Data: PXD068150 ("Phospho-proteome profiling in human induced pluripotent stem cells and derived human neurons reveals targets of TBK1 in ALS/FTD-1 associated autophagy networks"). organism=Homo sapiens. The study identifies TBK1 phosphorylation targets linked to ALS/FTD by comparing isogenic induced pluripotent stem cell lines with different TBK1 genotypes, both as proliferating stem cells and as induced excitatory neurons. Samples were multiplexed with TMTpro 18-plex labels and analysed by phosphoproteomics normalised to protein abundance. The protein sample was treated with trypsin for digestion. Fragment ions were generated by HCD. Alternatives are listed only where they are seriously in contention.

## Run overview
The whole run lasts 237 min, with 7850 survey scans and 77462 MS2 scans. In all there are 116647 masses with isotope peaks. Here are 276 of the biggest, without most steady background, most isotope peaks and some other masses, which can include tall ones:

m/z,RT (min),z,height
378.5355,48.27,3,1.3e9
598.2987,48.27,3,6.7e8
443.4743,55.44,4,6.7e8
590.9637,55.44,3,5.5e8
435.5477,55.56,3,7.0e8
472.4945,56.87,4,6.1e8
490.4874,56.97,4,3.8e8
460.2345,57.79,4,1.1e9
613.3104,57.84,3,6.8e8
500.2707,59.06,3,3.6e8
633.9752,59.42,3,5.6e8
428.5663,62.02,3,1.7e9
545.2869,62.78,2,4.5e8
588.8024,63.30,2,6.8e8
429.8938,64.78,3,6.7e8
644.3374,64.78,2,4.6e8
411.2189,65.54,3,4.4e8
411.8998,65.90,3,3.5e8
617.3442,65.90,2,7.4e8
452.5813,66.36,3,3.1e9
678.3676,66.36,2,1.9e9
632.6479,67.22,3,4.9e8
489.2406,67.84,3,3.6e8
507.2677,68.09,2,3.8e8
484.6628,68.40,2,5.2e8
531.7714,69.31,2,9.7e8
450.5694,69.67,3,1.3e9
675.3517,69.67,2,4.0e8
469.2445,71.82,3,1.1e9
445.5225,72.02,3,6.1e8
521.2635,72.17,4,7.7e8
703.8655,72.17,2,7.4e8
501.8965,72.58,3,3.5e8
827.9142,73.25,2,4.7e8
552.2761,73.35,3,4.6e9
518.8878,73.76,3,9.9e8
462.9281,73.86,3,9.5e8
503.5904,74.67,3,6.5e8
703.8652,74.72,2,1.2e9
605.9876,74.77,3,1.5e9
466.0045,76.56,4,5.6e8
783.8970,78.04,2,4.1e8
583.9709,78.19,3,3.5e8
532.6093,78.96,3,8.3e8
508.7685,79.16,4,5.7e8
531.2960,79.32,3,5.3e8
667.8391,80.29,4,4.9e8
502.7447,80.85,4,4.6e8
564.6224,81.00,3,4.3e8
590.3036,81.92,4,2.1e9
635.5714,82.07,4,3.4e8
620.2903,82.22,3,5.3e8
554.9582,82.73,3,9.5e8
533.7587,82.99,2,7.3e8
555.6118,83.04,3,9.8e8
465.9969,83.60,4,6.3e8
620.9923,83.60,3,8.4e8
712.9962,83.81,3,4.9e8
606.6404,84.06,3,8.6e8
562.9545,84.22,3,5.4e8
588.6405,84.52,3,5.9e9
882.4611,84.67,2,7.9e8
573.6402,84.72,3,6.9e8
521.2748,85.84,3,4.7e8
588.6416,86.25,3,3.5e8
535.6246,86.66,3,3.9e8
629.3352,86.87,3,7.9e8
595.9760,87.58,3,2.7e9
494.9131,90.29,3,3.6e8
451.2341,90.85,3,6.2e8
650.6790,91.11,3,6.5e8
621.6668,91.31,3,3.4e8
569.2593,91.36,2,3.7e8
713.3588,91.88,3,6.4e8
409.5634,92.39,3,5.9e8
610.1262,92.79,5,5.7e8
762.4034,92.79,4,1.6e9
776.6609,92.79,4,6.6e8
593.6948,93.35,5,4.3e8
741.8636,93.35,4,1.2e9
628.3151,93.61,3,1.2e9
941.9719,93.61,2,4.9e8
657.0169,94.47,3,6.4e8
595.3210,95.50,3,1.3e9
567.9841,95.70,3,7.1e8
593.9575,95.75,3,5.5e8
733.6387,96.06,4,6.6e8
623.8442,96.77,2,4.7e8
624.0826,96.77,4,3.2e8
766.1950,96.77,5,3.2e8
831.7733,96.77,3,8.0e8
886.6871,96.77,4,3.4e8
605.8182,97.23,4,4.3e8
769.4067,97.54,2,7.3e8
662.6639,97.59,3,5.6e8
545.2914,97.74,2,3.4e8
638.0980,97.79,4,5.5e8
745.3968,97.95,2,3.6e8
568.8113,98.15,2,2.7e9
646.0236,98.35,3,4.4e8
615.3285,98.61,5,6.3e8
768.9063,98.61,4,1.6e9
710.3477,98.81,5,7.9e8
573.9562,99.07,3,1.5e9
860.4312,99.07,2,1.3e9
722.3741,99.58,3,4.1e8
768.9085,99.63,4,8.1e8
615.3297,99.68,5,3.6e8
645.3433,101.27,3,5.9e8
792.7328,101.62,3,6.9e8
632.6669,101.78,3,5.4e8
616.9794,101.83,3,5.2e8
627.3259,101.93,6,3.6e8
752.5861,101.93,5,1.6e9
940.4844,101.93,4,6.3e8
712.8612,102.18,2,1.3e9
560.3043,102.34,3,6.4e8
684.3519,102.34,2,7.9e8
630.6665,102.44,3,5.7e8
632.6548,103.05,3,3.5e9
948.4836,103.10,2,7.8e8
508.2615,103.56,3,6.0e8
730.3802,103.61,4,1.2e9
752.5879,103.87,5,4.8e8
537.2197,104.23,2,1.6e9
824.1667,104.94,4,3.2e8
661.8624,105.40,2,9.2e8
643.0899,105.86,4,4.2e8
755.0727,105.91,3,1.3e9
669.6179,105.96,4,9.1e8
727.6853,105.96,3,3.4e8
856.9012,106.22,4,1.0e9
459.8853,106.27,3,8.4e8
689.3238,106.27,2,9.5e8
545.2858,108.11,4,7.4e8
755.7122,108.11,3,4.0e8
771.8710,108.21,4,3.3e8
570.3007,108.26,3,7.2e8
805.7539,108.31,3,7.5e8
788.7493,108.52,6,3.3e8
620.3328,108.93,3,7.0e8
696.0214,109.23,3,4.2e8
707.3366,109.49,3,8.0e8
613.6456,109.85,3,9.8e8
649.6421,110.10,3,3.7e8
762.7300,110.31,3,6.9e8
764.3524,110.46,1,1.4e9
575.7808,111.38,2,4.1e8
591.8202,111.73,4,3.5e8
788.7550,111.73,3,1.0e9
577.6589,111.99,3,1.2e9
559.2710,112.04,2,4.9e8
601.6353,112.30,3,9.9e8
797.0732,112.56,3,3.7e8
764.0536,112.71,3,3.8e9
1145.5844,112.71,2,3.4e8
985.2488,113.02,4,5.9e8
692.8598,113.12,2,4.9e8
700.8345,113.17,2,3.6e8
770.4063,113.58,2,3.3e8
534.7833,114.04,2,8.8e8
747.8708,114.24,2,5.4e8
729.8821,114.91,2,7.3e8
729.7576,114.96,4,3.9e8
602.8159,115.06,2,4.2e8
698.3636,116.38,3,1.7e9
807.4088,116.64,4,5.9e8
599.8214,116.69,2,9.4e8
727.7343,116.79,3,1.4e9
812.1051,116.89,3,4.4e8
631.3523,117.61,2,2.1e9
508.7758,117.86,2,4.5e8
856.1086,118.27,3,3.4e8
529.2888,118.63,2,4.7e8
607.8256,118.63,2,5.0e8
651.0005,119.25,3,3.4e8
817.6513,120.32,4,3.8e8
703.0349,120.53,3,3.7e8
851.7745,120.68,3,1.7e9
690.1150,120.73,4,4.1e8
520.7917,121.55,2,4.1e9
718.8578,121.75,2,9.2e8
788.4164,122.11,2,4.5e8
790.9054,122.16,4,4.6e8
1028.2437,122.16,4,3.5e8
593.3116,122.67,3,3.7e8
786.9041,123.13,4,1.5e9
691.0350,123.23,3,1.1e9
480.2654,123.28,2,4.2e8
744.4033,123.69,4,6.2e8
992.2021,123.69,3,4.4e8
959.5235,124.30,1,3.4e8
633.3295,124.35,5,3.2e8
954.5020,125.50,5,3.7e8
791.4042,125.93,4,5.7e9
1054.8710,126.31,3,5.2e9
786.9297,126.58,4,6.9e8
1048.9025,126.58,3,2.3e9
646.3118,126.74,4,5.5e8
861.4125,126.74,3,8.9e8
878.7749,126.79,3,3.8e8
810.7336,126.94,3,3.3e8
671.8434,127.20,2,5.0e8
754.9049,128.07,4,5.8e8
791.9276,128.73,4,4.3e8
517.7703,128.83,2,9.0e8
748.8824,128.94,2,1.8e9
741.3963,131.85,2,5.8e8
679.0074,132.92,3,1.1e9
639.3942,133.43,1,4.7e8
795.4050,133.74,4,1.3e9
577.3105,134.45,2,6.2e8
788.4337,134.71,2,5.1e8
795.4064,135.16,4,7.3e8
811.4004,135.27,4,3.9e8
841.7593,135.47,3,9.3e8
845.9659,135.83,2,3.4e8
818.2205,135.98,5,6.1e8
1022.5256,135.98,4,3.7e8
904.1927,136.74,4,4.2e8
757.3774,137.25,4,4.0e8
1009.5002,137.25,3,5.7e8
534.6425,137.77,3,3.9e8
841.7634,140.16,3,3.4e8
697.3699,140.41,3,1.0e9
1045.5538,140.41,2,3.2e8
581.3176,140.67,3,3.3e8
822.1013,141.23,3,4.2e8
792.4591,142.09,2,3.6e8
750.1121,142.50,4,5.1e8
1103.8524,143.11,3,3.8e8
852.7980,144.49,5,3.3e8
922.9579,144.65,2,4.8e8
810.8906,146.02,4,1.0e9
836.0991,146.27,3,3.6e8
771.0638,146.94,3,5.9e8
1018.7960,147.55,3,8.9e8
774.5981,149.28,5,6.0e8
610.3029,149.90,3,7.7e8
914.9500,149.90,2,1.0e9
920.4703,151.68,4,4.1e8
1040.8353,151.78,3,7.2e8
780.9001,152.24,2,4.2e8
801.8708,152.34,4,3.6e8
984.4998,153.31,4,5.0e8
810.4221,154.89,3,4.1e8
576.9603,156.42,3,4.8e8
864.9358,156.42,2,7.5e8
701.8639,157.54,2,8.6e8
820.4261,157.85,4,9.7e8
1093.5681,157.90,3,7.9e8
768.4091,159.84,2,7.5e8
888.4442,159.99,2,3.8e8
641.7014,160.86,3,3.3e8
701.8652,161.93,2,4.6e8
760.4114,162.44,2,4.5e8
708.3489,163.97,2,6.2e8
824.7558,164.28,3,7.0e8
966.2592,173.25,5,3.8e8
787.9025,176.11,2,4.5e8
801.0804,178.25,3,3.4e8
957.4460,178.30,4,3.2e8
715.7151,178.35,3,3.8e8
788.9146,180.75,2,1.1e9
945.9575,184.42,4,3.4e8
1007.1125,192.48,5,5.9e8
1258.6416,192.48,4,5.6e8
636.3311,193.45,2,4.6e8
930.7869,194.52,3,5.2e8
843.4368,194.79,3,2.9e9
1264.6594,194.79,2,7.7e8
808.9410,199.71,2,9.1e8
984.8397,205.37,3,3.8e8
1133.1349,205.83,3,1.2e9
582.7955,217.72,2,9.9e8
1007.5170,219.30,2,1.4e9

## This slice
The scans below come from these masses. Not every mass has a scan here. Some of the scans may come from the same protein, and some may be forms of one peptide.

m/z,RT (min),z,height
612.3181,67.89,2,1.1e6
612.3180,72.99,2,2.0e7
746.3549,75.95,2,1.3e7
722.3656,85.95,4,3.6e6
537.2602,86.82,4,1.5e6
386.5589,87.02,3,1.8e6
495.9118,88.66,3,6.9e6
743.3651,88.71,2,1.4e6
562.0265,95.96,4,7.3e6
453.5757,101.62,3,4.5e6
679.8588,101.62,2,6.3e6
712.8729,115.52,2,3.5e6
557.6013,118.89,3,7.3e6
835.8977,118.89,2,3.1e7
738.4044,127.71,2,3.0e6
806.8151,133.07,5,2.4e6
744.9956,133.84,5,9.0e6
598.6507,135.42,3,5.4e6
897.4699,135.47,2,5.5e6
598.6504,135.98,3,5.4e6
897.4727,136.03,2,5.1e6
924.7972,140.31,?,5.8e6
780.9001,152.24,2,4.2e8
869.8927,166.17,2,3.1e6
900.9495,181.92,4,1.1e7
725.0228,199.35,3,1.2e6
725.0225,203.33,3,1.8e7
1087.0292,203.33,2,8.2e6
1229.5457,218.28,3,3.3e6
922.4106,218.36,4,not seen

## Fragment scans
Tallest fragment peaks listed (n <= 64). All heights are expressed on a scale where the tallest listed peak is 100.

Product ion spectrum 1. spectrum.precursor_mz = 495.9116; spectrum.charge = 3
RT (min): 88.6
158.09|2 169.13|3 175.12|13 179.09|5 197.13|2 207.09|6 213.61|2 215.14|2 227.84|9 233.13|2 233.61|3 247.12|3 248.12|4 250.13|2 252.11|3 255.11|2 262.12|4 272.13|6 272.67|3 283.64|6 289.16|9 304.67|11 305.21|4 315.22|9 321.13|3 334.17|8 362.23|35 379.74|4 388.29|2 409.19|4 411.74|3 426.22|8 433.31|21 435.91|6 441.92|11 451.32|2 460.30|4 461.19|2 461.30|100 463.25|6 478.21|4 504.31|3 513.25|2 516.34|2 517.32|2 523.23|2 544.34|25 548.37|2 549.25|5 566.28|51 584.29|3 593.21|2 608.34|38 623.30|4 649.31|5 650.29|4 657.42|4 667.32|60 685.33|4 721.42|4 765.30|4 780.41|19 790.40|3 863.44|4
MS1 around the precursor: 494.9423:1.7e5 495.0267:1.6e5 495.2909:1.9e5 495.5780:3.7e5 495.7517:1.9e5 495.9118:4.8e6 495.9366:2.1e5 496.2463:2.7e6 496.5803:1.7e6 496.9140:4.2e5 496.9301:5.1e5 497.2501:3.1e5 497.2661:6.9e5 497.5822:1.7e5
Sequences that fit:
  (+304.21)-GVM(+15.99)ITAS(+79.97)HNR (0.98)
From: Glucose 1,6-bisphosphate synthase (PGM2L1, Q6PCE3)
Annotated peaks: 175.12 is y1; 289.16 is y2; 426.22 is y3; 213.61 is y3++; 593.21 is y4; 765.30 is y6; 362.23 is b1; 461.30 is b2; 608.34 is b3; 721.42 is b4; 158.09 is y1-NH3; 272.13 is y2-NH3; 409.19 is y3-NH3; 248.12 is y4-H3PO4++; 566.28 is y5-H3PO4; 283.64 is y5-H3PO4++; 667.32 is y6-H3PO4; 334.17 is y6-H3PO4++; 780.41 is y7-H3PO4; 544.34 is b3-CH4SO; 657.42 is b4-CH4SO; 433.31 is a2; 463.25 is parent-H3PO4+++; 197.13 is IT-H2O internal; 215.14 is IT internal; 252.11 is HN internal; 305.21 is cleaved tag

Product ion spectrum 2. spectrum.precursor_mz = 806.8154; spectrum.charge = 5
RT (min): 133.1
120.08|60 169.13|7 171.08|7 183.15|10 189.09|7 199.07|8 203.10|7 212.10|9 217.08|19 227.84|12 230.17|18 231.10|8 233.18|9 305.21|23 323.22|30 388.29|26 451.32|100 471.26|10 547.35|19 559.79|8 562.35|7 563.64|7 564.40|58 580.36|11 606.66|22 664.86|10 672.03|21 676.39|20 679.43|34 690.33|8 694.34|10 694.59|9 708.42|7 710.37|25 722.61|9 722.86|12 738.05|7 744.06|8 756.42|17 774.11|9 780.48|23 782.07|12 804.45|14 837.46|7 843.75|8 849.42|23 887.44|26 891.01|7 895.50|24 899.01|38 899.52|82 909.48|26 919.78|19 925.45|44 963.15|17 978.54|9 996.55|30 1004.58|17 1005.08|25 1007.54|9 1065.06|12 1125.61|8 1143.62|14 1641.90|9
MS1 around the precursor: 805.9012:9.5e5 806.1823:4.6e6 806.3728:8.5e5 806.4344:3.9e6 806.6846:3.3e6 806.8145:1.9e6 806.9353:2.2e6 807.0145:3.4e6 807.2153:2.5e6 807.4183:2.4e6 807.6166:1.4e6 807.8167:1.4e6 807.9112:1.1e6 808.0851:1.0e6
Sequences that fit:
  (+304.21)-NK(+304.21)EQHLSENEPVDTNSDNNLFTDTDLK(+304.21) (0.99)
From: Nibrin (NBN, O60934)
Annotated peaks: 451.32 is y1; 564.40 is y2; 679.43 is y3; 780.48 is y4; 895.50 is y5; 996.55 is y6; 1143.62 is y7; 563.64 is b9+++; 909.48 is b10++; 606.66 is b10+++; 1007.54 is b12++; 672.03 is b12+++; 1065.06 is b13++; 710.37 is b13+++; 744.06 is b14+++; 782.07 is b15+++; 849.42 is b17+++; 887.44 is b18+++; 925.45 is b19+++; 963.15 is b20+++; 978.54 is y6-H2O; 1125.61 is y7-H2O; 189.09 is SE-CO internal; 199.07 is SE-H2O internal; 217.08 is SE internal; 562.35 is K(+304.21)E internal; 120.08 is immonium F; 305.21 is cleaved tag

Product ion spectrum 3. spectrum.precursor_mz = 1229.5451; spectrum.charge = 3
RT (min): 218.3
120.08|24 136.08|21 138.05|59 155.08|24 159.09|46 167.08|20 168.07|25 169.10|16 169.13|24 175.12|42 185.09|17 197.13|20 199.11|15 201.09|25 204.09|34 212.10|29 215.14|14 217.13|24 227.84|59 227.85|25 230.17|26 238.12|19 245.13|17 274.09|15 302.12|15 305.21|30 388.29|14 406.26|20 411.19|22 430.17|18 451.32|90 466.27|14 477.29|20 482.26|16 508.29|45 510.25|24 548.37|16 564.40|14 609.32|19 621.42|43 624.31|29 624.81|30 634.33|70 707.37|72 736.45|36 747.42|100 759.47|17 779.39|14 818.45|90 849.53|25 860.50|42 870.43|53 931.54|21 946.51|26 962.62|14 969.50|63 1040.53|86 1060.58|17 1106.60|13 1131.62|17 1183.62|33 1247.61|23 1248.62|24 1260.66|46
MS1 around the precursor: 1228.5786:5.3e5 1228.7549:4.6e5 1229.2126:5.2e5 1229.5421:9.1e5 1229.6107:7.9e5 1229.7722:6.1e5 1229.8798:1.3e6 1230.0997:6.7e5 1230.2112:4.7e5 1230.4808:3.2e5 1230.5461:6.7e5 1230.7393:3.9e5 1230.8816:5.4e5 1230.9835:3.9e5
Sequences that fit:
  (+304.21)-TWDYVAPFLES(+79.97)EDEEDEPGM(+15.99)QPNVSFVR (0.90)
From: F-box/WD repeat-containing protein 8 (FBXW8, Q8N3Y1)
Annotated peaks: 175.12 is y1; 508.29 is y4; 818.45 is y7; 946.51 is y8; 1247.61 is y11; 624.31 is y11++; 406.26 is b1; 707.37 is b3; 870.43 is b4; 969.50 is b5; 1040.53 is b6; 1183.62 is y11-CH4SO; 302.12 is PGM(+15.99) internal; 430.17 is PGM(+15.99)Q internal; 120.08 is immonium F; 136.08 is immonium Y; 159.09 is immonium W; 305.21 is cleaved tag; 624.81 is y11++ isotope; 1248.62 is y11 isotope

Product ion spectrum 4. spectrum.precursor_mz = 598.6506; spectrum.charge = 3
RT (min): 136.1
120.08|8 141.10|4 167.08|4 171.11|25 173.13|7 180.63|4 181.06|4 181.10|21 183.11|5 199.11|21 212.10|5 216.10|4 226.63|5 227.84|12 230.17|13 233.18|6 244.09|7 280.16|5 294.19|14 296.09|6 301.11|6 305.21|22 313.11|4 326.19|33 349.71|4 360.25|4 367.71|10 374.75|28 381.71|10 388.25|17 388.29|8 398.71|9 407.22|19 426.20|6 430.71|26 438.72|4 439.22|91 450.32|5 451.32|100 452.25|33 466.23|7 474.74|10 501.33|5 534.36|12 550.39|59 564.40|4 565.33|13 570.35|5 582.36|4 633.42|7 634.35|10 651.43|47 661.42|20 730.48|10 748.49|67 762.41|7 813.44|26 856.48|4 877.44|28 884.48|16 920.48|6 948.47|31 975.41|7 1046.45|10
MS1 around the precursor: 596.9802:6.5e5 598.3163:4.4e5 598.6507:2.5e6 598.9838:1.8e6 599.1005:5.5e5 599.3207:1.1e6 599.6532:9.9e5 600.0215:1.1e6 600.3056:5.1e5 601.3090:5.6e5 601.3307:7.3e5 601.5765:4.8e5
Sequences that fit:
  (+304.21)-M(+15.99)LS(+79.97)QDAPTVK(+304.21) (0.99)
From: Nibrin (NBN, O60934)
Annotated peaks: 451.32 is y1; 550.39 is y2; 651.43 is y3; 748.49 is y4; 374.75 is y4++; 452.25 is b1; 565.33 is b2; 975.41 is b5; 1046.45 is b6; 633.42 is y3-H2O; 730.48 is y4-H2O; 501.33 is b2-CH4SO; 634.35 is b3-H3PO4; 762.41 is b4-H3PO4; 877.44 is b5-H3PO4; 948.47 is b6-H3PO4; 171.11 is PT-CO internal; 181.10 is PT-H2O internal; 199.11 is PT internal; 216.10 is QD-CO internal; 244.09 is QD internal; 305.21 is cleaved tag

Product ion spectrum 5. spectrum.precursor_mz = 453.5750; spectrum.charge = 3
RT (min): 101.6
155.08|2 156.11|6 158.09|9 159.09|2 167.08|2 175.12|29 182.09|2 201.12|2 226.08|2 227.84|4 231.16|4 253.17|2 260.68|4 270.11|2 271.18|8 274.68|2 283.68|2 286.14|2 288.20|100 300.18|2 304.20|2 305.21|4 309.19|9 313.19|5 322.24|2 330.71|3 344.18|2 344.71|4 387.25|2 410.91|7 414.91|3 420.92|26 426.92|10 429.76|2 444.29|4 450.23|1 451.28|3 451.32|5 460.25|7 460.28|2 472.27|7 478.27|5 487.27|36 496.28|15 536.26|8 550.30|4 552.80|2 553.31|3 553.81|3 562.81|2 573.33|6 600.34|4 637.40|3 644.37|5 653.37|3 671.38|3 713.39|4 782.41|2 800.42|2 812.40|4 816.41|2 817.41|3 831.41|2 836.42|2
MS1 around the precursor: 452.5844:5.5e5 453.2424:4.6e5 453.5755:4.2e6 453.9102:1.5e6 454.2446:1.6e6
Sequences that fit:
  (+304.21)-RSS(+79.97)ALGDLR (0.90)
  (+304.21)-RS(+79.97)SALGDLR (0.05)
Positional isomers that this scan does not fully resolve.
From: Isoform 2 of 1-phosphatidylinositol 3-phosphate 5-kinase (PIKFYVE, Q9Y2I7-2)
Annotated peaks (first sequence): 175.12 is y1; 288.20 is y2; 460.25 is y4; 573.33 is y5; 644.37 is y6; 231.16 is b1++; 274.68 is b2++; 450.23 is b5++; 536.26 is b7++; 158.09 is y1-NH3; 271.18 is y2-NH3; 713.39 is y7-H3PO4; 800.42 is y8-H3PO4; 309.19 is b3-H3PO4++; 344.71 is b4-H3PO4++; 429.76 is b6-H3PO4++; 487.27 is b7-H3PO4++; 420.92 is parent-H3PO4+++; 286.14 is LGD internal; 305.21 is cleaved tag

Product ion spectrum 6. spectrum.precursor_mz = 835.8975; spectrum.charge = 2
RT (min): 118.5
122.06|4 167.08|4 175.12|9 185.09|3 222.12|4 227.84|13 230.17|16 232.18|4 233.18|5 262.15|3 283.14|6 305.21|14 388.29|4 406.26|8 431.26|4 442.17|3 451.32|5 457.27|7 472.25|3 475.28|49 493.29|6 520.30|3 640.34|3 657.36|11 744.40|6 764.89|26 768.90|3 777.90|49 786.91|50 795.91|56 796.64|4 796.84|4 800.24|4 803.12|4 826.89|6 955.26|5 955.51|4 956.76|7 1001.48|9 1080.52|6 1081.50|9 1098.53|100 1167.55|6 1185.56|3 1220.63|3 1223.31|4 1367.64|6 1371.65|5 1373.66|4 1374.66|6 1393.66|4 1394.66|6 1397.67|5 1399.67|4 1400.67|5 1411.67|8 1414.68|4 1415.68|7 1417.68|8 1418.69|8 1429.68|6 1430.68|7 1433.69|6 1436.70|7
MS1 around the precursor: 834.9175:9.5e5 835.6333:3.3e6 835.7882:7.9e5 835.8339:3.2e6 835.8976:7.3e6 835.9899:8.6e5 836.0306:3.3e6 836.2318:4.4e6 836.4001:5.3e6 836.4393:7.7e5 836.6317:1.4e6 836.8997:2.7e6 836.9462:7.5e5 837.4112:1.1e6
Sequences that fit:
  (+304.21)-TS(+79.97)PPC(+57.02)SPANLSR (0.99)
From: Choline-phosphate cytidylyltransferase A (PCYT1A, P49585)
Annotated peaks: 175.12 is y1; 262.15 is y2; 657.36 is y6; 744.40 is y7; 1001.48 is y9; 1098.53 is y10; 406.26 is b1; 472.25 is y4-NH3; 640.34 is y6-NH3; 1080.52 is y10-H2O; 1081.50 is y10-NH3; 1167.55 is y11-H3PO4; 475.28 is b2-H3PO4; 786.91 is parent-H3PO4++; 826.89 is parent-H2O++; 167.08 is SP-H2O internal; 185.09 is SP internal; 283.14 is PAN internal; 442.17 is PPC(+57.02)S internal; 305.21 is cleaved tag

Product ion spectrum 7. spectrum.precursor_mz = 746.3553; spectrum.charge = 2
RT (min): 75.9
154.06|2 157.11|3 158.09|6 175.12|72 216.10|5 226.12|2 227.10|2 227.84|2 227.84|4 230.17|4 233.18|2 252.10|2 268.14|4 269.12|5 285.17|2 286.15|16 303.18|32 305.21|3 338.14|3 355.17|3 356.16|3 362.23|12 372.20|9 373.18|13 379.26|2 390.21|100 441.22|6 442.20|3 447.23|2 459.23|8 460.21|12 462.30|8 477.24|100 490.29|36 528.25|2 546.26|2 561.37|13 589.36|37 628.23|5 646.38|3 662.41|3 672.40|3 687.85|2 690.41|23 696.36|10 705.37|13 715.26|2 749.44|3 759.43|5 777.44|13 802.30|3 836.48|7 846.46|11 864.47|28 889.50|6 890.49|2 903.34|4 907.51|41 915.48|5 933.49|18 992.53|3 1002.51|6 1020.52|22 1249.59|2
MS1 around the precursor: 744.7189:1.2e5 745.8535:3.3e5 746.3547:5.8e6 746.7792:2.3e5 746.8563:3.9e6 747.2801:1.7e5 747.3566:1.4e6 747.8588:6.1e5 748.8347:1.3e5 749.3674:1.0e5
Sequences that fit:
  (+304.21)-GQVTSSC(+47.98)SSQR (0.90)
From: Glucose 1,6-bisphosphate synthase (PGM2L1, Q6PCE3)
Annotated peaks: 175.12 is y1; 303.18 is y2; 390.21 is y3; 477.24 is y4; 628.23 is y5; 715.26 is y6; 802.30 is y7; 903.34 is y8; 362.23 is b1; 490.29 is b2; 589.36 is b3; 690.41 is b4; 777.44 is b5; 864.47 is b6; 157.11 is y1-H2O; 158.09 is y1-NH3; 285.17 is y2-H2O; 286.15 is y2-NH3; 372.20 is y3-H2O; 373.18 is y3-NH3; 459.23 is y4-H2O; 460.21 is y4-NH3; 672.40 is b4-H2O; 759.43 is b5-H2O; 846.46 is b6-H2O; 462.30 is a2; 561.37 is a3; 662.41 is a4; 749.44 is a5; 836.48 is a6; 216.10 is SQ internal; 305.21 is cleaved tag

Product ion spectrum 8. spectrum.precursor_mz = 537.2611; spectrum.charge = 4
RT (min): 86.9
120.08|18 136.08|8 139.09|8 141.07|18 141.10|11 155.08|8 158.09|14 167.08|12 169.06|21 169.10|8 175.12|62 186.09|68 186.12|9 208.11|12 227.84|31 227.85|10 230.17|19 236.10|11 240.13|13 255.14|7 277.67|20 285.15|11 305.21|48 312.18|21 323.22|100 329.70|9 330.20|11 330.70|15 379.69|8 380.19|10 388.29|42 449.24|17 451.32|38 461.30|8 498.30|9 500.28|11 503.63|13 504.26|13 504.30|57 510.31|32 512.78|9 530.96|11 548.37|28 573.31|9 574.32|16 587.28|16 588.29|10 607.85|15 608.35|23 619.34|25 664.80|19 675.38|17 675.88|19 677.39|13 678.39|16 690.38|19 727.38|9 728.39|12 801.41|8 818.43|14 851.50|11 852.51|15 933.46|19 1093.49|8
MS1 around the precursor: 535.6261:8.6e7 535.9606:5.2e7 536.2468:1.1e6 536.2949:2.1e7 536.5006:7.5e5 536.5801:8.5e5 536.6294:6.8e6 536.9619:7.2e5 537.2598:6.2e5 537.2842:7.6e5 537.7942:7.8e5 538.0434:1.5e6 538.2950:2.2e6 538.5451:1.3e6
Sequences that fit:
  (+304.21)-ANVLSS(+79.97)PC(+57.02)DQAGLHHR (0.75)
  (+304.21)-ANVLS(+79.97)SPC(+57.02)DQAGLHHR (0.25)
Positional isomers that this scan does not fully resolve.
From: Protein FAM53B (FAM53B, Q14153)
Annotated peaks (first sequence): 175.12 is y1; 312.18 is y2; 449.24 is y3; 619.34 is y5; 690.38 is y6; 818.43 is y7; 933.46 is y8; 1093.49 is y9; 158.09 is y1-NH3; 801.41 is y7-NH3; 305.21 is cleaved tag

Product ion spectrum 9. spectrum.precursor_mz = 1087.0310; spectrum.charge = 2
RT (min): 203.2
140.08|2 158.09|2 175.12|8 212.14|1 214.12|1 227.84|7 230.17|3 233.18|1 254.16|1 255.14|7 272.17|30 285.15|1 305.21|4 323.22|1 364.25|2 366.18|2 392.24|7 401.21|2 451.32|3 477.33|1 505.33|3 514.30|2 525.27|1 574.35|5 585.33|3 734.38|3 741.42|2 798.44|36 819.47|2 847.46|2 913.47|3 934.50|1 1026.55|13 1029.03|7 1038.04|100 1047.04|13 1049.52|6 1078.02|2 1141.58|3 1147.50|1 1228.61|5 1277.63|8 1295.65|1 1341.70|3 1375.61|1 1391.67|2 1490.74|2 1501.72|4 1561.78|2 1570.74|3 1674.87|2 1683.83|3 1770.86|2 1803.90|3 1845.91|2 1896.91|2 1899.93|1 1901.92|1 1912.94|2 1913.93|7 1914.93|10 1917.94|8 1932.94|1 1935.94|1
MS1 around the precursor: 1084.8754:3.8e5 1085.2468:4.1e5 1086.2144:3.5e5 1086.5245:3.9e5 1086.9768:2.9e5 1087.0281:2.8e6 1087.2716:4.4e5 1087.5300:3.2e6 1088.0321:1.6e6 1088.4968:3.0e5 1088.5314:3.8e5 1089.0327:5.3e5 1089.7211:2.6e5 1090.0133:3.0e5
Sequences that fit:
  (+304.21)-SLS(+79.97)C(+57.02)LSDLDGGVALEPR (0.99)
From: Protein phosphatase 1 regulatory subunit 3D (PPP1R3D, O95685)
Annotated peaks: 175.12 is y1; 272.17 is y2; 401.21 is y3; 514.30 is y4; 585.33 is y5; 741.42 is y7; 798.44 is y8; 913.47 is y9; 1026.55 is y10; 1141.58 is y11; 1228.61 is y12; 1341.70 is y13; 1501.72 is y14; 392.24 is b1; 505.33 is b2; 1147.50 is b7; 1375.61 is b9; 158.09 is y1-NH3; 254.16 is y2-H2O; 255.14 is y2-NH3; 1683.83 is y16-H3PO4; 574.35 is b3-H3PO4; 734.38 is b4-H3PO4; 847.46 is b5-H3PO4; 934.50 is b6-H3PO4; 1049.52 is b7-H3PO4; 1277.63 is b9-H3PO4; 1391.67 is b11-H3PO4; 1490.74 is b12-H3PO4; 1561.78 is b13-H3PO4; 1674.87 is b14-H3PO4; 1803.90 is b15-H3PO4; 364.25 is a1; 477.33 is a2; 1038.04 is parent-H3PO4++; 1078.02 is parent-H2O++; 214.12 is GGV internal; 285.15 is GGVA internal; 305.21 is cleaved tag

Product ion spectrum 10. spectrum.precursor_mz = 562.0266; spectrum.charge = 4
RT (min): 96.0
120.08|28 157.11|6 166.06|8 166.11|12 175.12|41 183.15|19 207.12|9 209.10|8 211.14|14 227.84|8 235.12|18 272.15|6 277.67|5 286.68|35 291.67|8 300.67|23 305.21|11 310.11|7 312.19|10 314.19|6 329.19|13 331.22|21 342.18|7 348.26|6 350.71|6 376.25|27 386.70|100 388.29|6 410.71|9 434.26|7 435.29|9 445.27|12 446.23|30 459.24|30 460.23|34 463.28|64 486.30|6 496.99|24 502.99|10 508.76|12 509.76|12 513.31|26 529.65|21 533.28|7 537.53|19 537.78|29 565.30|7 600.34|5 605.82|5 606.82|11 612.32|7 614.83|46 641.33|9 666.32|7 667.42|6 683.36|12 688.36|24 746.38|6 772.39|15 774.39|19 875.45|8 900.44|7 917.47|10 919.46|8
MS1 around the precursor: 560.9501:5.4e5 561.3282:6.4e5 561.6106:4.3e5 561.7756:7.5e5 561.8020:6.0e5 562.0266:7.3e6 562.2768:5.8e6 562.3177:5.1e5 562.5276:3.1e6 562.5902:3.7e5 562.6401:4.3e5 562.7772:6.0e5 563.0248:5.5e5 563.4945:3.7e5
Sequences that fit:
  (+304.21)-ASHGDFPLTPHAS(+79.97)PDRR (0.99)
From: Semaphorin-6B (SEMA6B, Q9H3T3)
Annotated peaks: 175.12 is y1; 331.22 is y2; 166.11 is y2++; 272.15 is y4++; 376.25 is b1; 463.28 is b2; 600.34 is b3; 300.67 is b3++; 329.19 is b4++; 772.39 is b5; 386.70 is b5++; 919.46 is b6; 460.23 is b6++; 508.76 is b7++; 565.30 is b8++; 157.11 is y1-H2O; 314.19 is y2-NH3; 612.32 is y5-H3PO4; 683.36 is y6-H3PO4; 342.18 is y6-H3PO4++; 410.71 is y7-H3PO4++; 917.47 is y8-H3PO4; 459.24 is y8-H3PO4++; 509.76 is y9-H3PO4++; 614.83 is y11-H3PO4++; 688.36 is y12-H3PO4++; 774.39 is y14-H3PO4++; 445.27 is b2-H2O; 291.67 is b3-H2O++; 606.82 is b9-H2O++; 348.26 is a1; 435.29 is a2; 537.53 is parent-H3PO4++++; 183.15 is PL-CO internal; 207.12 is PH-CO internal; 209.10 is HA internal; 211.14 is PL internal; 235.12 is PH internal; 310.11 is HGD internal; 312.19 is PLT internal; 120.08 is immonium F; 305.21 is cleaved tag; 537.78 is parent-H3PO4++++ isotope

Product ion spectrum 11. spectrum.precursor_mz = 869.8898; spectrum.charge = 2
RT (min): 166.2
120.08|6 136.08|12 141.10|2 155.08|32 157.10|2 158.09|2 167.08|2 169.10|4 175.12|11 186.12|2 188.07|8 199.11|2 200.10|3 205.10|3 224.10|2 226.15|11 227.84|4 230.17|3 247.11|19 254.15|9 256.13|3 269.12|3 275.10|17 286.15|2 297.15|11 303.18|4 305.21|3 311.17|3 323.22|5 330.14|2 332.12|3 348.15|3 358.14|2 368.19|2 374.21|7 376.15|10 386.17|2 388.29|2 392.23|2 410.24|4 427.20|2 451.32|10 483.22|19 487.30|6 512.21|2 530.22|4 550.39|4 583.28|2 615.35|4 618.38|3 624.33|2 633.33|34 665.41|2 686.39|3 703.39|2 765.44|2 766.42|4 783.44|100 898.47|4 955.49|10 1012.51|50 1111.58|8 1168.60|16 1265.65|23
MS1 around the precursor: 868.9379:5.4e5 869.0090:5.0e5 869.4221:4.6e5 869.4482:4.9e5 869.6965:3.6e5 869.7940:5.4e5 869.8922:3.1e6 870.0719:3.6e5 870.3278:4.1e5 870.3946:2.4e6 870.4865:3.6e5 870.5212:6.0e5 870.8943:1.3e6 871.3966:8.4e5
Sequences that fit:
  (+42.01)-SYT(+79.97)PGVGGDPAQLAQR (0.65)
  (+42.01)-S(+79.97)YTPGVGGDPAQLAQR (0.35)
Positional isomers that this scan does not fully resolve.
From: Syntaxin-7 (STX7, O15400)
Annotated peaks (first sequence): 175.12 is y1; 303.18 is y2; 374.21 is y3; 487.30 is y4; 615.35 is y5; 686.39 is y6; 783.44 is y7; 898.47 is y8; 955.49 is y9; 1012.51 is y10; 1111.58 is y11; 1168.60 is y12; 1265.65 is y13; 633.33 is y13++; 158.09 is y1-NH3; 286.15 is y2-NH3; 766.42 is y7-NH3; 624.33 is y13-H2O++; 275.10 is b2-H2O; 376.15 is b3-H3PO4; 530.22 is b5-H3PO4; 141.10 is PA-CO internal; 155.08 is PG internal; 157.10 is GV internal; 169.10 is PA internal; 200.10 is AQ internal; 254.15 is PGV internal; 297.15 is PAQ internal; 311.17 is PGVG internal; 368.19 is PGVGG internal; 410.24 is PAQL internal; 483.22 is PGVGGD internal; 136.08 is immonium Y

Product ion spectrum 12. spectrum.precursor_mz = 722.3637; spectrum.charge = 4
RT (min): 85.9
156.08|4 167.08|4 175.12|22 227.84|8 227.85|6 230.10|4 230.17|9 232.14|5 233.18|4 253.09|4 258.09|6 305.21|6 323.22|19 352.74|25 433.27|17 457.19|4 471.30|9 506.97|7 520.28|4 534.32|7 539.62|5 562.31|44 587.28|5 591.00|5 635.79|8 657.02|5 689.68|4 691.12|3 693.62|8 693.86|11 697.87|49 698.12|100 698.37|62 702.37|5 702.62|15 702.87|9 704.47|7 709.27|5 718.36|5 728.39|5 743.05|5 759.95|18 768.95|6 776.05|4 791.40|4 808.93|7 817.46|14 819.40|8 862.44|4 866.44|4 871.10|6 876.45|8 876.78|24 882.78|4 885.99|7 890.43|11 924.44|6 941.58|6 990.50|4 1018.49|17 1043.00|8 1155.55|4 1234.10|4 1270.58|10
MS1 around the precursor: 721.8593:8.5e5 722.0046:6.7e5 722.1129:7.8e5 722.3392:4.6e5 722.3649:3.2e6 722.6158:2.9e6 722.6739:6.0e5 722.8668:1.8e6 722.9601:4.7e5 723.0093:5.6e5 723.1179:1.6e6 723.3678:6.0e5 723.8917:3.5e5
Sequences that fit: not identified

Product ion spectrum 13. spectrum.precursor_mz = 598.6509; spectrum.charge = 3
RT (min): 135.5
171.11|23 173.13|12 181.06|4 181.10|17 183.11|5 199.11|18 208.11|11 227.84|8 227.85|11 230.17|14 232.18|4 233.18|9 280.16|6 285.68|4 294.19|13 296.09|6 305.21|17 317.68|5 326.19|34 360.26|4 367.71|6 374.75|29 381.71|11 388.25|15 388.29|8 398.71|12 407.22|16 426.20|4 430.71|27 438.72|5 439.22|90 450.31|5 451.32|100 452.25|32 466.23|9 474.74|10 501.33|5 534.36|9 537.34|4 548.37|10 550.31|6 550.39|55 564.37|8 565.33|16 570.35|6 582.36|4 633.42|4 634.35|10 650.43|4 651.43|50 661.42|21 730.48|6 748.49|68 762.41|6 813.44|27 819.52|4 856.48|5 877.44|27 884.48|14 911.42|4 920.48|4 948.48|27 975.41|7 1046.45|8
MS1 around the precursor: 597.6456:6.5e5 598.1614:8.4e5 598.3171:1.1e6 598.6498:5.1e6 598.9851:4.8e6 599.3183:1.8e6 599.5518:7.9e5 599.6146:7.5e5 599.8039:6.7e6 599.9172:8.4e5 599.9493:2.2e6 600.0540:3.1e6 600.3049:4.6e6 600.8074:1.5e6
Same precursor as scan 4. The peaks in common include scan 4's b2, b5, b6, y1, y2, y3, y4 and y4++.
Sequences that fit:
  (+304.21)-M(+15.99)LS(+79.97)QDAPTVK(+304.21) (0.99)
From: Nibrin (NBN, O60934)
Annotated peaks: 451.32 is y1; 550.39 is y2; 651.43 is y3; 748.49 is y4; 374.75 is y4++; 819.52 is y5; 452.25 is b1; 565.33 is b2; 975.41 is b5; 1046.45 is b6; 633.42 is y3-H2O; 730.48 is y4-H2O; 501.33 is b2-CH4SO; 634.35 is b3-H3PO4; 762.41 is b4-H3PO4; 877.44 is b5-H3PO4; 911.42 is b5-CH4SO; 948.48 is b6-H3PO4; 537.34 is a2; 171.11 is PT-CO internal; 181.10 is PT-H2O internal; 199.11 is PT internal; 305.21 is cleaved tag

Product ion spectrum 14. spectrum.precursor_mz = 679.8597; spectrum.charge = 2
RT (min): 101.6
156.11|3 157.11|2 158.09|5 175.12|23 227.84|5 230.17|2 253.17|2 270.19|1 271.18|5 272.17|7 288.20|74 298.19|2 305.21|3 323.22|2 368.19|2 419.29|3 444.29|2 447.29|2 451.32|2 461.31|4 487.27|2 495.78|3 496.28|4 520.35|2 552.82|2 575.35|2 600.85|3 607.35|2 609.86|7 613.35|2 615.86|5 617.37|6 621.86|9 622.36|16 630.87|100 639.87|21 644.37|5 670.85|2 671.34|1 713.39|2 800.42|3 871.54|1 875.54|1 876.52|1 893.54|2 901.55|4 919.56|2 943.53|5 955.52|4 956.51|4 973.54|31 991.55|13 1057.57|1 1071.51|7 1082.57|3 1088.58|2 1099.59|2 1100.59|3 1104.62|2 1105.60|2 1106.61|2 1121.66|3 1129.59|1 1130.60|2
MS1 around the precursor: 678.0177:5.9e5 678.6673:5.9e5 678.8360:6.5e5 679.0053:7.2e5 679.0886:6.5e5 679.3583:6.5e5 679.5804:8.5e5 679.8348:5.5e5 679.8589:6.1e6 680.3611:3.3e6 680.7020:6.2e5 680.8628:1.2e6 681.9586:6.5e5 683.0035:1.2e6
Same neutral mass as scan 5, in a different charge state and at about the same time. The peaks in common include scan 5's y1, y2 and y6.
Sequences that fit:
  (+304.21)-RSS(+79.97)ALGDLR (0.85)
  (+304.21)-RS(+79.97)SALGDLR (0.10)
Positional isomers that this scan does not fully resolve.
From: Isoform 2 of 1-phosphatidylinositol 3-phosphate 5-kinase (PIKFYVE, Q9Y2I7-2)
Annotated peaks (first sequence): 175.12 is y1; 288.20 is y2; 644.37 is y6; 461.31 is b1; 1071.51 is b7; 157.11 is y1-H2O; 158.09 is y1-NH3; 270.19 is y2-H2O; 271.18 is y2-NH3; 713.39 is y7-H3PO4; 800.42 is y8-H3PO4; 617.37 is b3-H3PO4; 973.54 is b7-H3PO4; 487.27 is b7-H3PO4++; 520.35 is a2; 630.87 is parent-H3PO4++; 670.85 is parent-H2O++; 671.34 is parent-NH3++; 305.21 is cleaved tag

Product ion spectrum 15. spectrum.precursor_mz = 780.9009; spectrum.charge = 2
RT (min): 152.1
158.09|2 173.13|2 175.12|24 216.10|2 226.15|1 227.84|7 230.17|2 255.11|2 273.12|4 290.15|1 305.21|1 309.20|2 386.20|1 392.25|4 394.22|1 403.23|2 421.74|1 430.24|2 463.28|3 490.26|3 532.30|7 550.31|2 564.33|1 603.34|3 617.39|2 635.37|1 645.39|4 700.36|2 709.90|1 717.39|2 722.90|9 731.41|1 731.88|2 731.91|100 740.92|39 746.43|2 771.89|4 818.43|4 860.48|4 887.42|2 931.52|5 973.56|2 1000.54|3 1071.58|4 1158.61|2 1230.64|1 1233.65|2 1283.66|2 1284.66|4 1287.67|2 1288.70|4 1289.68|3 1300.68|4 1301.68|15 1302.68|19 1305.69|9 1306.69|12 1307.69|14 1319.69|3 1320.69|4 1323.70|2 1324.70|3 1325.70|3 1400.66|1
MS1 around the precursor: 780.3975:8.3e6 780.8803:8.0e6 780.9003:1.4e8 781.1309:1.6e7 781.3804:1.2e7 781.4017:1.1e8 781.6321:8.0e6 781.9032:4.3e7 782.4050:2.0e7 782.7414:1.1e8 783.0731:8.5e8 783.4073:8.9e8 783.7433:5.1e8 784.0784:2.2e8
Sequences that fit:
  (+304.21)-SAS(+79.97)ITNLSLDR (0.99)
From: Isoform 2 of 1-phosphatidylinositol 3-phosphate 5-kinase (PIKFYVE, Q9Y2I7-2) (or a close relative)
Annotated peaks: 175.12 is y1; 290.15 is y2; 403.23 is y3; 490.26 is y4; 603.34 is y5; 717.39 is y6; 818.43 is y7; 931.52 is y8; 392.25 is b1; 463.28 is b2; 158.09 is y1-NH3; 273.12 is y2-NH3; 386.20 is y3-NH3; 700.36 is y6-NH3; 1000.54 is y9-H3PO4; 1071.58 is y10-H3PO4; 532.30 is b3-H3PO4; 645.39 is b4-H3PO4; 746.43 is b5-H3PO4; 860.48 is b6-H3PO4; 973.56 is b7-H3PO4; 1288.70 is b10-H3PO4; 731.91 is parent-H3PO4++; 771.89 is parent-H2O++; 216.10 is TN internal; 305.21 is cleaved tag

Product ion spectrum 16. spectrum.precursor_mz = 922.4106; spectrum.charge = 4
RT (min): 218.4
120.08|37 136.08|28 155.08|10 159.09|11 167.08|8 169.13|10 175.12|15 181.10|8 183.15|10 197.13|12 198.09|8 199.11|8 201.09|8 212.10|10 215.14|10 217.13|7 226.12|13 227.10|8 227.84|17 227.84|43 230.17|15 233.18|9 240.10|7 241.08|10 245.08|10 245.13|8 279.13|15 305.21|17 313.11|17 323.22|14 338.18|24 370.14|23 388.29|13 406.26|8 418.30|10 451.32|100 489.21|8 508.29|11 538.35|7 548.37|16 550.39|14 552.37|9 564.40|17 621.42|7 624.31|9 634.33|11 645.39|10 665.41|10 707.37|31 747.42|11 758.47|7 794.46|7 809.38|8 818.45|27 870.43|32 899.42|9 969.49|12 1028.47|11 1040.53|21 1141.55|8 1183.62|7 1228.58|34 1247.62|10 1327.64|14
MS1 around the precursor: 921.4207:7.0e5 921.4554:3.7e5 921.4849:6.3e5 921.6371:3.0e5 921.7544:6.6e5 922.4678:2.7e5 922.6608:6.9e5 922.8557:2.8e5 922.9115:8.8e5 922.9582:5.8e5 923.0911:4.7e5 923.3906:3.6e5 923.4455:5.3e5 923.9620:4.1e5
The same neutral mass as scan 3, in a different charge state and at about the same time. The peaks in common include scan 3's b4, b5, b6, y1, y4, y7, y11 and y11++.
Sequences that fit:
  (+304.21)-TWDYVAPFLES(+79.97)EDEEDEPGM(+15.99)QPNVSFVR (0.90)
From: F-box/WD repeat-containing protein 8 (FBXW8, Q8N3Y1)
Annotated peaks: 175.12 is y1; 508.29 is y4; 818.45 is y7; 1247.62 is y11; 624.31 is y11++; 406.26 is b1; 707.37 is b3; 870.43 is b4; 969.49 is b5; 1040.53 is b6; 1183.62 is y11-CH4SO; 120.08 is immonium F; 136.08 is immonium Y; 159.09 is immonium W; 305.21 is cleaved tag

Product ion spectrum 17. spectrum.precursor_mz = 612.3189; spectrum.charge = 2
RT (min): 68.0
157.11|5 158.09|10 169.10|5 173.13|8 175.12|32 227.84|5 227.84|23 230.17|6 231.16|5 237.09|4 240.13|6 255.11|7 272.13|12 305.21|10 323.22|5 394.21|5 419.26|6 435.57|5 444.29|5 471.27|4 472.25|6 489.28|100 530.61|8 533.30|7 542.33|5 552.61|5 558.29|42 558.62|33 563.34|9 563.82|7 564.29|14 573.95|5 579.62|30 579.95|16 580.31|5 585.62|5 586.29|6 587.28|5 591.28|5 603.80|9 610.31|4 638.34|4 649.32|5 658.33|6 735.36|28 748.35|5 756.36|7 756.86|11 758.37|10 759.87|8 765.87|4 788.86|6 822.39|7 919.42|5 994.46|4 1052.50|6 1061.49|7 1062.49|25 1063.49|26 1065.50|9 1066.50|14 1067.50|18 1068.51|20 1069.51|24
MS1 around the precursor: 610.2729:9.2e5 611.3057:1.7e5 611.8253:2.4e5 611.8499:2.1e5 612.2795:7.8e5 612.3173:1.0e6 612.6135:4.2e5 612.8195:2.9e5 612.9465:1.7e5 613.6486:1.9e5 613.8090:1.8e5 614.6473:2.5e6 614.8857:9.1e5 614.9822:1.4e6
Sequences that fit:
  (+304.21)-NNSN(+0.98)SLNR (0.98)
From: Serine/threonine-protein phosphatase 4 regulatory subunit 2 (PPP4R2, Q9NY27)
Annotated peaks: 175.12 is y1; 489.28 is y4; 419.26 is b1; 533.30 is b2; 735.36 is b4; 822.39 is b5; 157.11 is y1-H2O; 158.09 is y1-NH3; 272.13 is y2-NH3; 471.27 is y4-H2O; 472.25 is y4-NH3; 586.29 is y5-H2O; 587.28 is y5-NH3; 603.80 is parent-NH3++; 305.21 is cleaved tag

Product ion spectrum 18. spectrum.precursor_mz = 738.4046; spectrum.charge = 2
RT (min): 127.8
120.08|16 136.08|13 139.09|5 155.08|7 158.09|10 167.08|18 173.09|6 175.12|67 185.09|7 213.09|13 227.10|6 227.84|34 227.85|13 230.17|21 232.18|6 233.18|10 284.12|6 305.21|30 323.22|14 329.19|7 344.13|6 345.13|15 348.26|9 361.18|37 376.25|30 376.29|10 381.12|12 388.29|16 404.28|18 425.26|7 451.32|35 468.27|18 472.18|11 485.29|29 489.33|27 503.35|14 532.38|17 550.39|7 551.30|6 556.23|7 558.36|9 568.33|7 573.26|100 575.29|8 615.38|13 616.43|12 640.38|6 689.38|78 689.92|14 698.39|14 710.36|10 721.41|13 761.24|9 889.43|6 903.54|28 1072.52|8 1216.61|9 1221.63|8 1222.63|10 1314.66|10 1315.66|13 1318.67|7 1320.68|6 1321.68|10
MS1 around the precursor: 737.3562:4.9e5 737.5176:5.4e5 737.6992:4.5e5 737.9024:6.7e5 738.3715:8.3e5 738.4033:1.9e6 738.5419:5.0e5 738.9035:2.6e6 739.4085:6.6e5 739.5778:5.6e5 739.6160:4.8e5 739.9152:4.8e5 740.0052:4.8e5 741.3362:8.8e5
Sequences that fit:
  (+304.21)-VVLATDPDADR (0.99)
From: Glucose 1,6-bisphosphate synthase (PGM2L1, Q6PCE3)
Annotated peaks: 175.12 is y1; 361.18 is y3; 573.26 is y5; 1072.52 is y10; 404.28 is b1; 503.35 is b2; 616.43 is b3; 903.54 is b6; 158.09 is y1-NH3; 556.23 is y5-NH3; 376.29 is a1; 284.12 is PDA internal; 305.21 is cleaved tag

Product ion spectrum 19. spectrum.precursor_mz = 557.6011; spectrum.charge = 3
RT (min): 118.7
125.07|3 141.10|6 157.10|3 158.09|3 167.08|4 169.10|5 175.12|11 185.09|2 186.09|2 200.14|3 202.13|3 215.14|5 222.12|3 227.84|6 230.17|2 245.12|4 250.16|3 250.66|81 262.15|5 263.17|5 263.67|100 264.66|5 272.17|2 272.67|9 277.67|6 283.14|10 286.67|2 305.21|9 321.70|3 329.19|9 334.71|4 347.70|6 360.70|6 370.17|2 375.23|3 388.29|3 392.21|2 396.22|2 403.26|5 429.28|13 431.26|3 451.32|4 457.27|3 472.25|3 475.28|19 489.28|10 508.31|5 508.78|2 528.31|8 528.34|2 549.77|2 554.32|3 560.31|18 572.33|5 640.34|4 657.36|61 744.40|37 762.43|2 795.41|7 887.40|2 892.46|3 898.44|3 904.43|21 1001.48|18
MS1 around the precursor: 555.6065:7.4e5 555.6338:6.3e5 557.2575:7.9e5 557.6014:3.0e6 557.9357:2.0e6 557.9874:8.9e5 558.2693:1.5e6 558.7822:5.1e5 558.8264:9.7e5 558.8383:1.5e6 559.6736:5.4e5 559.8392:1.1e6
Same neutral mass as scan 6, at another charge and at about the same time. The peaks in common include scan 6's y1, y2, y6, y7 and y9.
Sequences that fit:
  (+304.21)-TS(+79.97)PPC(+57.02)SPANLSR (0.85)
  (+304.21)-T(+79.97)SPPC(+57.02)SPANLSR (0.10)
Positional isomers that this scan does not fully resolve.
From: Choline-phosphate cytidylyltransferase A (PCYT1A, P49585)
Annotated peaks (first sequence): 175.12 is y1; 262.15 is y2; 375.23 is y3; 489.28 is y4; 560.31 is y5; 657.36 is y6; 329.19 is y6++; 744.40 is y7; 904.43 is y8; 1001.48 is y9; 549.77 is y10++; 158.09 is y1-NH3; 245.12 is y2-NH3; 472.25 is y4-NH3; 640.34 is y6-NH3; 887.40 is y8-NH3; 475.28 is b2-H3PO4; 572.33 is b3-H3PO4; 283.14 is PAN internal; 370.17 is SPAN internal; 396.22 is PANL internal; 305.21 is cleaved tag

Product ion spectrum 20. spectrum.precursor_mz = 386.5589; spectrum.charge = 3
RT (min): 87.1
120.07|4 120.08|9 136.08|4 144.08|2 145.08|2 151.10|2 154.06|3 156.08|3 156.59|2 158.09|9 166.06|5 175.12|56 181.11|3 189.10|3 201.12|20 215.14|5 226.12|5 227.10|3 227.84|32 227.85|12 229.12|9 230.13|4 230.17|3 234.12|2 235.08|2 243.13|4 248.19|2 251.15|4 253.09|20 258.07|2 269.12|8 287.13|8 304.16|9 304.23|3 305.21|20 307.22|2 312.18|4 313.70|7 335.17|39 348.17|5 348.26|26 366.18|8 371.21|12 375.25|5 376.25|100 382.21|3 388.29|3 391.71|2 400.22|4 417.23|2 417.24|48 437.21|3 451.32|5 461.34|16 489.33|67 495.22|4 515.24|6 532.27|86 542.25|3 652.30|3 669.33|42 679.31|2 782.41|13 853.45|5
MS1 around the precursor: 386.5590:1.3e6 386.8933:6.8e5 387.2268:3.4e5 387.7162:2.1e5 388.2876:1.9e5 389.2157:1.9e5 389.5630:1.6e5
Sequences that fit:
  (+304.21)-AIHDLER (0.99)
From: Nucleosome assembly protein 1-like 3 (NAP1L3, Q99457)
Annotated peaks: 175.12 is y1; 304.16 is y2; 417.24 is y3; 532.27 is y4; 669.33 is y5; 335.17 is y5++; 782.41 is y6; 391.71 is y6++; 376.25 is b1; 489.33 is b2; 313.70 is b3++; 371.21 is b4++; 158.09 is y1-NH3; 287.13 is y2-NH3; 400.22 is y3-NH3; 515.24 is y4-NH3; 652.30 is y5-NH3; 348.26 is a1; 461.34 is a2; 201.12 is DL-CO internal; 215.14 is LE-CO internal; 229.12 is DL internal; 243.13 is LE internal; 251.15 is IH internal; 253.09 is HD internal; 366.18 is IHD internal; 495.22 is HDLE internal; 305.21 is cleaved tag

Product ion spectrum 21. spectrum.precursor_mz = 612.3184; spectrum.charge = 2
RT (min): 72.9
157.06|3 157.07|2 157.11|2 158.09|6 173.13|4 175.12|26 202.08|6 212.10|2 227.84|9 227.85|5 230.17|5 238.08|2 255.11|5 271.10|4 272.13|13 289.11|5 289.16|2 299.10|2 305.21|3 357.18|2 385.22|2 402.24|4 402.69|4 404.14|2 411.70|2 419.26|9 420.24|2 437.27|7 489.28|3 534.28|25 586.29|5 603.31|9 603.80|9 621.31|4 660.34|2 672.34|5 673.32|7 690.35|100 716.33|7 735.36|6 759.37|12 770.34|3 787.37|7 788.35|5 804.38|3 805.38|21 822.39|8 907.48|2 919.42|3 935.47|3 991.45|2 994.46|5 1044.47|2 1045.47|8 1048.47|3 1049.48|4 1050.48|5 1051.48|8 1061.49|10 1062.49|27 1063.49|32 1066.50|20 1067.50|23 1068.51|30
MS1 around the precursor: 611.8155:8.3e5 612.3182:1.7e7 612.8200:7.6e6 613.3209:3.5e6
Same precursor as scan 17, but 5 min later. A modification may sit on another residue here, which would move the fragments between the two sites. The peaks in common include that scan's b1, b4, b5, y1 and y4.
Sequences that fit:
  (+304.21)-NN(+0.98)SNSLNR (0.99)
From: Serine/threonine-protein phosphatase 4 regulatory subunit 2 (PPP4R2, Q9NY27)
Annotated peaks: 175.12 is y1; 289.16 is y2; 402.24 is y3; 489.28 is y4; 690.35 is y6; 805.38 is y7; 419.26 is b1; 534.28 is b2; 621.31 is b3; 735.36 is b4; 822.39 is b5; 935.47 is b6; 157.11 is y1-H2O; 158.09 is y1-NH3; 272.13 is y2-NH3; 385.22 is y3-NH3; 586.29 is y5-NH3; 672.34 is y6-H2O; 673.32 is y6-NH3; 787.37 is y7-H2O; 788.35 is y7-NH3; 804.38 is b5-H2O; 907.48 is a6; 603.80 is parent-NH3++; 202.08 is SN internal; 271.10 is SNS-H2O internal; 289.11 is SNS internal; 404.14 is N(+0.98)SNS internal; 305.21 is cleaved tag

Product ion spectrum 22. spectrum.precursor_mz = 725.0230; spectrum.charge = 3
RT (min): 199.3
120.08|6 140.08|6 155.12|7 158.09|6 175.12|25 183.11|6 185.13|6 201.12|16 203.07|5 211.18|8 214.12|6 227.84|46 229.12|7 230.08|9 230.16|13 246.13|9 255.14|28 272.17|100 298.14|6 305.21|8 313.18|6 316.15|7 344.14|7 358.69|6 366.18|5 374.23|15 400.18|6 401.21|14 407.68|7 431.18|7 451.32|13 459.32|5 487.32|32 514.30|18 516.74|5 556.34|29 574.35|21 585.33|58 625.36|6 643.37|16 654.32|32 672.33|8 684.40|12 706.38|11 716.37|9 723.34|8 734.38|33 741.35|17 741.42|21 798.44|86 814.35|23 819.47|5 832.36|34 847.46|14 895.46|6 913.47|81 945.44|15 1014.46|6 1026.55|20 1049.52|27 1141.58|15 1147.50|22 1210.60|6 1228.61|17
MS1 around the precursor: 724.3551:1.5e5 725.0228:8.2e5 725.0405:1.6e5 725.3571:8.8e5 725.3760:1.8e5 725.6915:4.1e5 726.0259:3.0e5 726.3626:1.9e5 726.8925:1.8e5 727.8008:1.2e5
The same neutral mass as scan 9, at another charge, but 4 min earlier. A modification may sit on another residue here, which would move the fragments between the two sites. Recurring here: scan 9's y4, y5, y7, y8, y9, y10, y11 and y12.
Sequences that fit:
  (+304.21)-S(+79.97)LSC(+57.02)LSDLDGGVALEPR (0.99)
From: Protein phosphatase 1 regulatory subunit 3D (PPP1R3D, O95685)
Annotated peaks: 175.12 is y1; 272.17 is y2; 401.21 is y3; 514.30 is y4; 585.33 is y5; 684.40 is y6; 741.42 is y7; 798.44 is y8; 913.47 is y9; 1026.55 is y10; 1141.58 is y11; 1228.61 is y12; 672.33 is b3; 832.36 is b4; 945.44 is b5; 1147.50 is b7; 158.09 is y1-NH3; 255.14 is y2-NH3; 895.46 is y9-H2O; 1210.60 is y12-H2O; 487.32 is b2-H3PO4; 574.35 is b3-H3PO4; 654.32 is b3-H2O; 734.38 is b4-H3PO4; 814.35 is b4-H2O; 847.46 is b5-H3PO4; 1014.46 is b6-H2O; 1049.52 is b7-H3PO4; 183.11 is LS-H2O internal; 185.13 is AL internal; 201.12 is LS internal; 203.07 is SD internal; 214.12 is GGV internal; 229.12 is DL internal; 230.08 is DGG internal; 298.14 is LSD-H2O internal; 316.15 is LSD internal; 344.14 is DLD internal; 431.18 is SDLD internal; 305.21 is cleaved tag

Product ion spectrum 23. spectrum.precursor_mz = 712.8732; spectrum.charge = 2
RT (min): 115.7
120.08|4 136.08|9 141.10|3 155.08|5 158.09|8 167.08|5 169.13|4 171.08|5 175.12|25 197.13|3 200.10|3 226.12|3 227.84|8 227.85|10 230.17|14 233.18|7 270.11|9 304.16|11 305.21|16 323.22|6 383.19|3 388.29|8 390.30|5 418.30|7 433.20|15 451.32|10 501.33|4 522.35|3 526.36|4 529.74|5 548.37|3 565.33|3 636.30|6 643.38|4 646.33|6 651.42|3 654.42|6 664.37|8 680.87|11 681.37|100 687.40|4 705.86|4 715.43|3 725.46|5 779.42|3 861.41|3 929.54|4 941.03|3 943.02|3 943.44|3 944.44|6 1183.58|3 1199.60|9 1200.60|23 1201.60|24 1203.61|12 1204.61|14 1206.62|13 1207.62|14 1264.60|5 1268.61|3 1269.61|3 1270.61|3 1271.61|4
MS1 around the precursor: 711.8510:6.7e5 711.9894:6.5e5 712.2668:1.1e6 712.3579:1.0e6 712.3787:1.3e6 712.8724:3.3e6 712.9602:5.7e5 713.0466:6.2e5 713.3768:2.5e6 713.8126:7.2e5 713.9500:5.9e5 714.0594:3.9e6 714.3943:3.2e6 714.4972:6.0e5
Sequences that fit:
  (+304.21)-LM(+15.99)LAQDEER (0.60)
From: Exportin-T (XPOT, O43592), if the peptide is right
Annotated peaks: 175.12 is y1; 304.16 is y2; 433.20 is y3; 418.30 is b1; 565.33 is b2; 158.09 is y1-NH3; 943.44 is y8-CH4SO; 501.33 is b2-CH4SO; 390.30 is a1; 680.87 is parent-CH4SO++; 305.21 is cleaved tag

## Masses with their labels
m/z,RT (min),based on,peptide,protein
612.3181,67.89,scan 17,(+304.21)-NNSN(+0.98)SLNR,PPP4R2
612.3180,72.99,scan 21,(+304.21)-NN(+0.98)SNSLNR,PPP4R2
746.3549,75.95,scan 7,(+304.21)-GQVTSSC(+47.98)SSQR,PGM2L1
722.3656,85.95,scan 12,unlabelled,-
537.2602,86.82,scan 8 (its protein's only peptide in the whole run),(+304.21)-ANVLSS(+79.97)PC(+57.02)DQAGLHHR (site uncertain),FAM53B (rests on one peptide)
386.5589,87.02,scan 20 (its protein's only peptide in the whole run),(+304.21)-AIHDLER,NAP1L3 (rests on one peptide)
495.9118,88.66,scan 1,(+304.21)-GVM(+15.99)ITAS(+79.97)HNR,PGM2L1
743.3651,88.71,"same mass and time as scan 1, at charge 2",(+304.21)-GVM(+15.99)ITAS(+79.97)HNR,PGM2L1
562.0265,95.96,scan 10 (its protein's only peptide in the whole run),(+304.21)-ASHGDFPLTPHAS(+79.97)PDRR,SEMA6B (rests on one peptide)
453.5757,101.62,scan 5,(+304.21)-RSS(+79.97)ALGDLR (site uncertain),PIKFYVE
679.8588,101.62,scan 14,(+304.21)-RSS(+79.97)ALGDLR (site uncertain),PIKFYVE
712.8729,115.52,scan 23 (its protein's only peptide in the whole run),(+304.21)-LM(+15.99)LAQDEER (uncertain),"XPOT, if the peptide is right (rests on one peptide)"
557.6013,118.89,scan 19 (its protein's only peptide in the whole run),(+304.21)-TS(+79.97)PPC(+57.02)SPANLSR (site uncertain),PCYT1A (rests on one peptide)
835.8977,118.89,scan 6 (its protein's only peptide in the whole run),(+304.21)-TS(+79.97)PPC(+57.02)SPANLSR,PCYT1A (rests on one peptide)
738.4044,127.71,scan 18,(+304.21)-VVLATDPDADR,PGM2L1
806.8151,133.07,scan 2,(+304.21)-NK(+304.21)EQHLSENEPVDTNSDNNLFTDTDLK(+304.21),NBN
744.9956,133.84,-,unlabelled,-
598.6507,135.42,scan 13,(+304.21)-M(+15.99)LS(+79.97)QDAPTVK(+304.21),NBN
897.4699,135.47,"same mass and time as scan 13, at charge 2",(+304.21)-M(+15.99)LS(+79.97)QDAPTVK(+304.21),NBN
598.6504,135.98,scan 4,(+304.21)-M(+15.99)LS(+79.97)QDAPTVK(+304.21),NBN
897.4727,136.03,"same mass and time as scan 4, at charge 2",(+304.21)-M(+15.99)LS(+79.97)QDAPTVK(+304.21),NBN
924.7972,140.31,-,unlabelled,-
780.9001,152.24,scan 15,(+304.21)-SAS(+79.97)ITNLSLDR,PIKFYVE (or a close relative)
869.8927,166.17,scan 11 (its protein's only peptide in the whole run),(+42.01)-SYT(+79.97)PGVGGDPAQLAQR (site uncertain),STX7 (rests on one peptide)
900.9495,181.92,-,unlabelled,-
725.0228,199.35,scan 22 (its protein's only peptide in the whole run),(+304.21)-S(+79.97)LSC(+57.02)LSDLDGGVALEPR,PPP1R3D (rests on one peptide)
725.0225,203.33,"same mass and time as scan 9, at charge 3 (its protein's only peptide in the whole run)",(+304.21)-SLS(+79.97)C(+57.02)LSDLDGGVALEPR,PPP1R3D (rests on one peptide)
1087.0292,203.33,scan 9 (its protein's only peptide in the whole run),(+304.21)-SLS(+79.97)C(+57.02)LSDLDGGVALEPR,PPP1R3D (rests on one peptide)
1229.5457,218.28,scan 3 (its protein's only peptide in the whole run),(+304.21)-TWDYVAPFLES(+79.97)EDEEDEPGM(+15.99)QPNVSFVR,FBXW8 (rests on one peptide)
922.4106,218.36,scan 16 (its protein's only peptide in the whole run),(+304.21)-TWDYVAPFLES(+79.97)EDEEDEPGM(+15.99)QPNVSFVR,FBXW8 (rests on one peptide)

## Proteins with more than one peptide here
- Scans 1, 7 and 18: 3 peptides of Glucose 1,6-bisphosphate synthase (PGM2L1, Q6PCE3). These scans cover residues 119-129, 169-178 and 327-337 of its 622 residues.
- Scans 2, 4 and 13: 2 peptides of Nibrin (NBN, O60934). These scans cover residues 395-404 and 503-529 of its 754 residues.
- Scans 5, 14 and 15: 2 peptides of Isoform 2 of 1-phosphatidylinositol 3-phosphate 5-kinase (PIKFYVE, Q9Y2I7-2). These scans cover residues 103-111 and 208-218 of its 451 residues. 1 of the peptides could also come from a close relative.